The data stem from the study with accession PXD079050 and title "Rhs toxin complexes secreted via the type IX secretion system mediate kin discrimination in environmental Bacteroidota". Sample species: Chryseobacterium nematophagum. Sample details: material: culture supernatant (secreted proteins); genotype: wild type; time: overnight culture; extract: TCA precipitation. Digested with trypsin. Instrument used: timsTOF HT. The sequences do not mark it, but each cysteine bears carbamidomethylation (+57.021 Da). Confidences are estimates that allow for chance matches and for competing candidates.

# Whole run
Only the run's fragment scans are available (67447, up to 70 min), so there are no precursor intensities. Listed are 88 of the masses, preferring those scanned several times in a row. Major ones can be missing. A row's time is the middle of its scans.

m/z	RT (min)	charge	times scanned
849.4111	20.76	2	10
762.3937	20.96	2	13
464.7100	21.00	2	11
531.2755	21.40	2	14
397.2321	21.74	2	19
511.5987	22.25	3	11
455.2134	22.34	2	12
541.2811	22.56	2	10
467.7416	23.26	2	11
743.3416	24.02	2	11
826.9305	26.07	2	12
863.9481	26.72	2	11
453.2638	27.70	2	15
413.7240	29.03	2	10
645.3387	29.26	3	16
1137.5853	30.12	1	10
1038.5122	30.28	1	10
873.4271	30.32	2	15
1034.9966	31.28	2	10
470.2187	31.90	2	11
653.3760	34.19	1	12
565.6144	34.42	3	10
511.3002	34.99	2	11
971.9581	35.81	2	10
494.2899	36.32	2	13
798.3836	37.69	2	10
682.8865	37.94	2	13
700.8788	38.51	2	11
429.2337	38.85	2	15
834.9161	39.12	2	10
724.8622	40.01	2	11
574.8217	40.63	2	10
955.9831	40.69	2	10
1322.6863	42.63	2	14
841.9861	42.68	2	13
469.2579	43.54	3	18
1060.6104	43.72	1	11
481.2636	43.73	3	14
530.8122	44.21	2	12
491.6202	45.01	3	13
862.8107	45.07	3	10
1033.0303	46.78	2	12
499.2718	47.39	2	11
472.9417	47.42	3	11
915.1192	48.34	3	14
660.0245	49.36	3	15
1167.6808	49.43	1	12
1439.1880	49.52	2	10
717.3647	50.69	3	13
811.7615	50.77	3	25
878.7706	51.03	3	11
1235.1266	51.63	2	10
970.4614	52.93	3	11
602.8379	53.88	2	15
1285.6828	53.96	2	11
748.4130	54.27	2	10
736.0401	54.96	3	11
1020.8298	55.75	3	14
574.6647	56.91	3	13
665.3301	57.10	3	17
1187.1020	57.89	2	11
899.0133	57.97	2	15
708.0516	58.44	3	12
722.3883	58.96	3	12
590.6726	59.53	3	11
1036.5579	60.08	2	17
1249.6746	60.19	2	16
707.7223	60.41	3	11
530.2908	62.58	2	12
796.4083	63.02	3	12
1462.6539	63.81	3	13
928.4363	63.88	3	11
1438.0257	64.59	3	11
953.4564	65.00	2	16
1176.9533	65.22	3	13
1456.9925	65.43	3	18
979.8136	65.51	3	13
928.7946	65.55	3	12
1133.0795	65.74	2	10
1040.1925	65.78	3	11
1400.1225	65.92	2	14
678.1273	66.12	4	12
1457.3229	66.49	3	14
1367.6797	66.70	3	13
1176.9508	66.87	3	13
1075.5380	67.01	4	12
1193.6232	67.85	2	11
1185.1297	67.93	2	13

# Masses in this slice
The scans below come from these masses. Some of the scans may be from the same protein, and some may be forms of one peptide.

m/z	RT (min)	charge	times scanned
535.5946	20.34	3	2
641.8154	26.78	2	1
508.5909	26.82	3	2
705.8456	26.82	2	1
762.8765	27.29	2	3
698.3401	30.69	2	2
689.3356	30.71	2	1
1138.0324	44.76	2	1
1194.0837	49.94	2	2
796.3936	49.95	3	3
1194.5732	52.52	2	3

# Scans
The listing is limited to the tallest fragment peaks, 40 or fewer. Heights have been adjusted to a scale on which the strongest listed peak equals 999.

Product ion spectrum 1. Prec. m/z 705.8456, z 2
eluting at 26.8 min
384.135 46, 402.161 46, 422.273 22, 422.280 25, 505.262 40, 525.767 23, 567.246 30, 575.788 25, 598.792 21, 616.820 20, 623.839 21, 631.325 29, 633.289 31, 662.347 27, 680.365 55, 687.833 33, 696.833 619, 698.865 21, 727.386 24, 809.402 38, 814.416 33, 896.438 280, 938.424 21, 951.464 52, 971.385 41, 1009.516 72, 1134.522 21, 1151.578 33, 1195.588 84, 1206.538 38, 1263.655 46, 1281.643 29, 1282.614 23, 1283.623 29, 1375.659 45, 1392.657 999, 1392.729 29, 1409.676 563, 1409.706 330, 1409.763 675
Call: QSGEISEEEFKK (99%)
Protein: Metalloprotease (D1632_01470, A0A3M7LD28)
Annotation: b4 = 402.161 | y3 = 422.273 | y8 2+ = 505.262 | y11-NH3 2+ = 633.289 | y5-H2O = 662.347 | y5 = 680.365 | parent-H2O 2+ = 696.833 | y6 = 809.402 | y7 = 896.438 | b9-H2O = 971.385 | y8 = 1009.516 | y10 = 1195.588 | y11 = 1282.614 | y11 isotope = 1283.623

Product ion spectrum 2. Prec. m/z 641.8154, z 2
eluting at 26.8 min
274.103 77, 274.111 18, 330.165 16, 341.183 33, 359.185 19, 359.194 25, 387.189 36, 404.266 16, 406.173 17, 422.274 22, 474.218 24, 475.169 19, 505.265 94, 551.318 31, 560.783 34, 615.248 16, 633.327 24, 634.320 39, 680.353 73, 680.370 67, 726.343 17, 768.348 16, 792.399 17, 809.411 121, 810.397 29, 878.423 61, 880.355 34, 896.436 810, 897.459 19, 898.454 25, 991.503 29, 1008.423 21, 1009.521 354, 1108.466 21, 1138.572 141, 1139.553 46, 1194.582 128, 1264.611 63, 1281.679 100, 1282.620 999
Compared with scan 1, this peptide measures about 128.06 Da lighter. Shared peaks include that scan's y3, y5, y6, y7, y8 and y8 2+. Moved by the same mass: that scan's b4 to 274.103 (b3 here).
Call: SGEISEEEFKK (99%)
Protein: Metalloprotease (D1632_01470, A0A3M7LD28)
Annotation: b3 = 274.103 | int(EIS) = 330.165 | a4 = 359.194 | b4 = 387.189 | y3-H2O = 404.266 | y3 = 422.274 | b5 = 474.218 | int(SEEE) = 475.169 | y8 2+ = 505.265 | y4 = 551.318 | y9-H2O 2+ = 560.783 | y5 = 680.353 | y6 = 809.411 | y7-H2O = 878.423 | y7 = 896.436 | y8-H2O = 991.503 | b9 = 1008.423 | y8 = 1009.521 | y9 = 1138.572 | parent = 1282.620

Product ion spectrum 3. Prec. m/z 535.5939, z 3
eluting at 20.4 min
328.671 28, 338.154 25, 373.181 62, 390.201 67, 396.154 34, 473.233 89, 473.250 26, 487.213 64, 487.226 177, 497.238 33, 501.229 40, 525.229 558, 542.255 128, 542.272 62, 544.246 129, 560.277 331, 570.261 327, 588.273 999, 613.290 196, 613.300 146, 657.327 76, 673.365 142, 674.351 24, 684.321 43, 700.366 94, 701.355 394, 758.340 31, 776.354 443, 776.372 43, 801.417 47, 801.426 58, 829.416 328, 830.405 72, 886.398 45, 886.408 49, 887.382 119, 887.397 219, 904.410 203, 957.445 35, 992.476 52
Call: no confident match

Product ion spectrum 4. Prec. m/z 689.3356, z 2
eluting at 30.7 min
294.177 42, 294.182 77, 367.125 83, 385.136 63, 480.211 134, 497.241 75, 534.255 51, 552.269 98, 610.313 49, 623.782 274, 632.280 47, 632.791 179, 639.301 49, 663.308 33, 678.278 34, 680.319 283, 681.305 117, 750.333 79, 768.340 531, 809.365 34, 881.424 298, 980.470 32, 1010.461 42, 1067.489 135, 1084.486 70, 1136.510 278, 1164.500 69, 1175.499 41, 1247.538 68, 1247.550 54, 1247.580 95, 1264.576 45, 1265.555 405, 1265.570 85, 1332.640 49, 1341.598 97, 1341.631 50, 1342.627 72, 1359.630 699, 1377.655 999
Call: IQS[-18.0106]GEISEEEFK (90%)
Protein: Metalloprotease (D1632_01470, A0A3M7LD28)
Annotation: y2 = 294.182 | b5-NH3 = 480.211 | b5 = 497.241 | y9 2+ = 534.255 | y4 = 552.269 | b6 = 610.313 | y11-H2O 2+ = 623.782 | y11 2+ = 632.791 | y5-H2O = 663.308 | parent-H2O 2+ = 680.319 | y5 = 681.305 | y6-H2O = 750.333 | y6 = 768.340 | b8-NH3 = 809.365 | y7 = 881.424 | y8 = 1010.461 | y9 = 1067.489 | b10 = 1084.486 | y10 = 1136.510 | y11-NH3 = 1247.538 | y11 = 1264.576 | parent = 1377.655

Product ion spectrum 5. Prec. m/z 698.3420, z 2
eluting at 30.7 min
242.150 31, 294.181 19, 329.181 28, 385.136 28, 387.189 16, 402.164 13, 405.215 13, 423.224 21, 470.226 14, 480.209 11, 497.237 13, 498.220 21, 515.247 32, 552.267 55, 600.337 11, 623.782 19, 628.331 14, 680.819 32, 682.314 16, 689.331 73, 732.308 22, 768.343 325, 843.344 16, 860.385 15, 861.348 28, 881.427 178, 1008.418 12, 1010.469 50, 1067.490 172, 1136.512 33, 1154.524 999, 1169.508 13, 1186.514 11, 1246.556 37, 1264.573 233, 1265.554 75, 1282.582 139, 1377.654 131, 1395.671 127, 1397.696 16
Compared with scan 4, the neutral mass is about 18.01 Da heavier. Recurring here: that scan's y2, y4, y6, y7, y8 and y9. Moved by the same mass: that scan's b5 to 515.247, b6 to 628.331, y10 to 1154.524, y11 to 1282.582.
Call: IQSGEISEEEFK (99%)
Protein: Metalloprotease (D1632_01470, A0A3M7LD28)
Annotation: b2 = 242.150 | y2 = 294.181 | b3 = 329.181 | int(SGEI) = 387.189 | int(QSGE) = 402.164 | y3-H2O = 405.215 | y3 = 423.224 | b5-H2O = 497.237 | b5-NH3 = 498.220 | b5 = 515.247 | y4 = 552.267 | a6 = 600.337 | b6 = 628.331 | parent-H2O 2+ = 689.331 | y6 = 768.343 | y7 = 881.427 | y8 = 1010.469 | y9 = 1067.490 | y10-H2O = 1136.512 | y10 = 1154.524 | y11-H2O = 1264.573 | y11-NH3 = 1265.554 | y11 = 1282.582 | parent = 1395.671

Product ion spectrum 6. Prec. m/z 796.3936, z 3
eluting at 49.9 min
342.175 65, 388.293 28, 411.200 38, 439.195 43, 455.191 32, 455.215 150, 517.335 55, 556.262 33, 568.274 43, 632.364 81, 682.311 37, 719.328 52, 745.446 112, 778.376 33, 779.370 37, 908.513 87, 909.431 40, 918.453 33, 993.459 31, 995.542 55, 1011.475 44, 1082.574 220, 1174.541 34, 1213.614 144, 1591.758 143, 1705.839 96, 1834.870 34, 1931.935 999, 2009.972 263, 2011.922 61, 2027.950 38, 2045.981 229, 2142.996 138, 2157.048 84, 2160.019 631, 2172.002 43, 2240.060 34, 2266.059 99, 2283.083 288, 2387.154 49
Call: NINNPEIDTYMSSYIDELKK (99%)
Protein: Metalloprotease (D1632_01470, A0A3M7LD28)
Annotation: b3 = 342.175 | y3 = 388.293 | b4-NH3 = 439.195 | int(NNPE) = 455.191 | int(PEID) = 455.215 | y4 = 517.335 | int(PEIDT) = 556.262 | y5 = 632.364 | b6 = 682.311 | int(PEIDTY) = 719.328 | y6 = 745.446 | b7-NH3 = 778.376 | y7 = 908.513 | y15-NH3 2+ = 909.431 | b9-H2O = 993.459 | y8 = 995.542 | b9 = 1011.475 | y9 = 1082.574 | b10 = 1174.541 | y10 = 1213.614 | y14 = 1705.839 | y15 = 1834.870 | y16 = 1931.935 | y17-H2O = 2027.950 | y17 = 2045.981 | y18-NH3 = 2142.996 | y18 = 2160.019 | parent = 2387.154

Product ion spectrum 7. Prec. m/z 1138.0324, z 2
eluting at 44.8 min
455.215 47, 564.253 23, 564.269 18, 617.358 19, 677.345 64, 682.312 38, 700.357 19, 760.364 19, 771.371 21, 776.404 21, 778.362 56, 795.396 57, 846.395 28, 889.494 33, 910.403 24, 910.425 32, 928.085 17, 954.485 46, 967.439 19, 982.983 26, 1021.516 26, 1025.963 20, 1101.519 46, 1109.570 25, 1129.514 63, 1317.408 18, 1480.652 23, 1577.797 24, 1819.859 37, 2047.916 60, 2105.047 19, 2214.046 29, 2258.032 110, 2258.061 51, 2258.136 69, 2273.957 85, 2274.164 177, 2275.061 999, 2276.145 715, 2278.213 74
Against scan 6, the neutral mass is about 112.11 Da lighter. The peaks in common include that scan's b6. Shifted by that mass: that scan's y10 to 1101.519 (y9 here), y16 to 1819.859 (y15 here), y18 to 2047.916 (y17 here).
Call: NINNPEIDTYM[+15.9949]SSYIDELK (99%)
Protein: Metalloprotease (D1632_01470, A0A3M7LD28)
Annotation: y5 = 617.358 | b6 = 682.312 | b7-NH3 = 778.362 | b7 = 795.396 | b8 = 910.425 | y8 = 954.485 | y16 2+ = 967.439 | y9 = 1101.519 | parent-NH3 2+ = 1129.514 | y12 = 1480.652 | y15 = 1819.859 | y17 = 2047.916

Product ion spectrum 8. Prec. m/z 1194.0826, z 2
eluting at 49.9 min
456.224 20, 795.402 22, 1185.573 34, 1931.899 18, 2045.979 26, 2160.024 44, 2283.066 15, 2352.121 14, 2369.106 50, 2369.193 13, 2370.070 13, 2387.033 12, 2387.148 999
Call: NINNPEIDTYMSSYIDELKK (60%)
Protein: Metalloprotease (D1632_01470, A0A3M7LD28), if the peptide is right
Annotation: b4 = 456.224 | b7 = 795.402 | parent-NH3 2+ = 1185.573 | y17 = 2045.979 | y18 = 2160.024 | parent = 2387.148

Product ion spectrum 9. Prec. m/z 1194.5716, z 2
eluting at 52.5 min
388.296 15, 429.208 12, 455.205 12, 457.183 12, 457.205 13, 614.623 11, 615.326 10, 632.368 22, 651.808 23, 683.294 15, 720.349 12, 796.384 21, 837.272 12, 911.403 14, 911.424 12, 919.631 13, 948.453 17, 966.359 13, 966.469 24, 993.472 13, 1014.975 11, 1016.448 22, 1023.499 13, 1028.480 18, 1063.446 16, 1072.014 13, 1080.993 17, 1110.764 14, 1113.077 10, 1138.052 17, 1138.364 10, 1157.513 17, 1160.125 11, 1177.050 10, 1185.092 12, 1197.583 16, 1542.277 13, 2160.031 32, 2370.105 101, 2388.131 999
Compared with scan 6, this peptide measures about 0.97 Da heavier. Recurring here: scan 6's y3 and y5. Shifted by that mass: that scan's b6 to 683.294.
Call: NIN[+0.9840]NPEIDTYMSSYIDELKK (50%); alternatively N[+0.9840]INNPEIDTYMSSYIDELKK (35%)
Protein: Metalloprotease (D1632_01470, A0A3M7LD28)
Annotation for the leading candidate: y3 = 388.296 | a4 = 429.208 | b4 = 457.205 | y5-NH3 = 615.326 | y5 = 632.368 | b6 = 683.294 | b7 = 796.384 | b8 = 911.403 | y16 2+ = 966.469 | y17-NH3 2+ = 1014.975 | y17 2+ = 1023.499 | y18-H2O 2+ = 1072.014 | y18 2+ = 1080.993 | b10-H2O = 1157.513 | parent = 2388.131

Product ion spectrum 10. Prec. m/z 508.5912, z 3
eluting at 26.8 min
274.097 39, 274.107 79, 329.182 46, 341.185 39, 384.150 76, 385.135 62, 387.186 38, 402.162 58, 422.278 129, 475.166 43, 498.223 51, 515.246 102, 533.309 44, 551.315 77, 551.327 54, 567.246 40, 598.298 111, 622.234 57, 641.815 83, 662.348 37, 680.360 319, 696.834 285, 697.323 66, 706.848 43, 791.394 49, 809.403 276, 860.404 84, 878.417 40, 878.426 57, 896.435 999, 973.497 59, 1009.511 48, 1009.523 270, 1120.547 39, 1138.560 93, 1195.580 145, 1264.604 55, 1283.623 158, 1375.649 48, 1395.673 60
Relative to scan 1, the neutral mass is about 113.08 Da heavier. Shared peaks include scan 1's y3, y5, y6, y7, y8 and y10. Moved by the same mass: that scan's b4 to 515.246 (b5 here).
Call: IQSGEISEEEFKK (99%)
Protein: Metalloprotease (D1632_01470, A0A3M7LD28)
Annotation: b3 = 329.182 | int(SGEI) = 387.186 | int(QSGE) = 402.162 | y3 = 422.278 | int(SEEE) = 475.166 | b5-NH3 = 498.223 | b5 = 515.246 | y4-H2O = 533.309 | y4 = 551.315 | y10 2+ = 598.298 | y11 2+ = 641.815 | y5-H2O = 662.348 | y5 = 680.360 | y12-H2O 2+ = 696.834 | y12-NH3 2+ = 697.323 | y6-H2O = 791.394 | y6 = 809.403 | y7-H2O = 878.426 | y7 = 896.435 | y8 = 1009.523 | y9-H2O = 1120.547 | y9 = 1138.560 | y10 = 1195.580 | y11-H2O = 1264.604

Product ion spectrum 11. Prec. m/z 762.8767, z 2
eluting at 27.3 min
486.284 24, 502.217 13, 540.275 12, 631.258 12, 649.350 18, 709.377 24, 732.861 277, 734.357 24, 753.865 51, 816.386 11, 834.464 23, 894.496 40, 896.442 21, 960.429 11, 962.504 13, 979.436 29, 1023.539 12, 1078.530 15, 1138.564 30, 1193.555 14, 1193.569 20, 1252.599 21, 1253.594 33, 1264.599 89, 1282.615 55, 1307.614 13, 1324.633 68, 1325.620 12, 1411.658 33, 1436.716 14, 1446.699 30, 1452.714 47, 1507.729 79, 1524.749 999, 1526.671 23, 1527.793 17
Call: IQ[+0.9840]SGEISEEEFKK (80%)
Protein: Metalloprotease (D1632_01470, A0A3M7LD28), if the peptide is right
Annotation: parent-H2O 2+ = 753.865 | y7 = 896.442 | y9 = 1138.564 | y11-H2O = 1264.599 | y11 = 1282.615 | y12 = 1411.658 | parent = 1524.749

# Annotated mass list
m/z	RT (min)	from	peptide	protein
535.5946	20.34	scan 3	unknown	-
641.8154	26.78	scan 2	SGEISEEEFKK	Metalloprotease (A0A3M7LD28)
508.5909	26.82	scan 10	IQSGEISEEEFKK	Metalloprotease (A0A3M7LD28)
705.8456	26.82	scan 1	QSGEISEEEFKK	Metalloprotease (A0A3M7LD28)
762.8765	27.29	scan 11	IQ[+0.9840]SGEISEEEFKK (uncertain)	Metalloprotease (A0A3M7LD28), if the peptide is right
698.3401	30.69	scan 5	IQSGEISEEEFK	Metalloprotease (A0A3M7LD28)
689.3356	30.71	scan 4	IQS[-18.0106]GEISEEEFK	Metalloprotease (A0A3M7LD28)
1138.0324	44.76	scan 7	NINNPEIDTYM[+15.9949]SSYIDELK	Metalloprotease (A0A3M7LD28)
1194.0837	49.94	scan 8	NINNPEIDTYMSSYIDELKK (uncertain)	Metalloprotease (A0A3M7LD28), if the peptide is right
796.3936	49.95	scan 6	NINNPEIDTYMSSYIDELKK	Metalloprotease (A0A3M7LD28)
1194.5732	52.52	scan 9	NIN[+0.9840]NPEIDTYMSSYIDELKK (site uncertain)	Metalloprotease (A0A3M7LD28)

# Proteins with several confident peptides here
- Scans 1, 2, 4, 5, 6, 7, 9 and 10: 6 peptides of Metalloprotease (D1632_01470, A0A3M7LD28). These scans cover residues 261-293 of its 295 residues. Scans 8 and 11 may belong here too.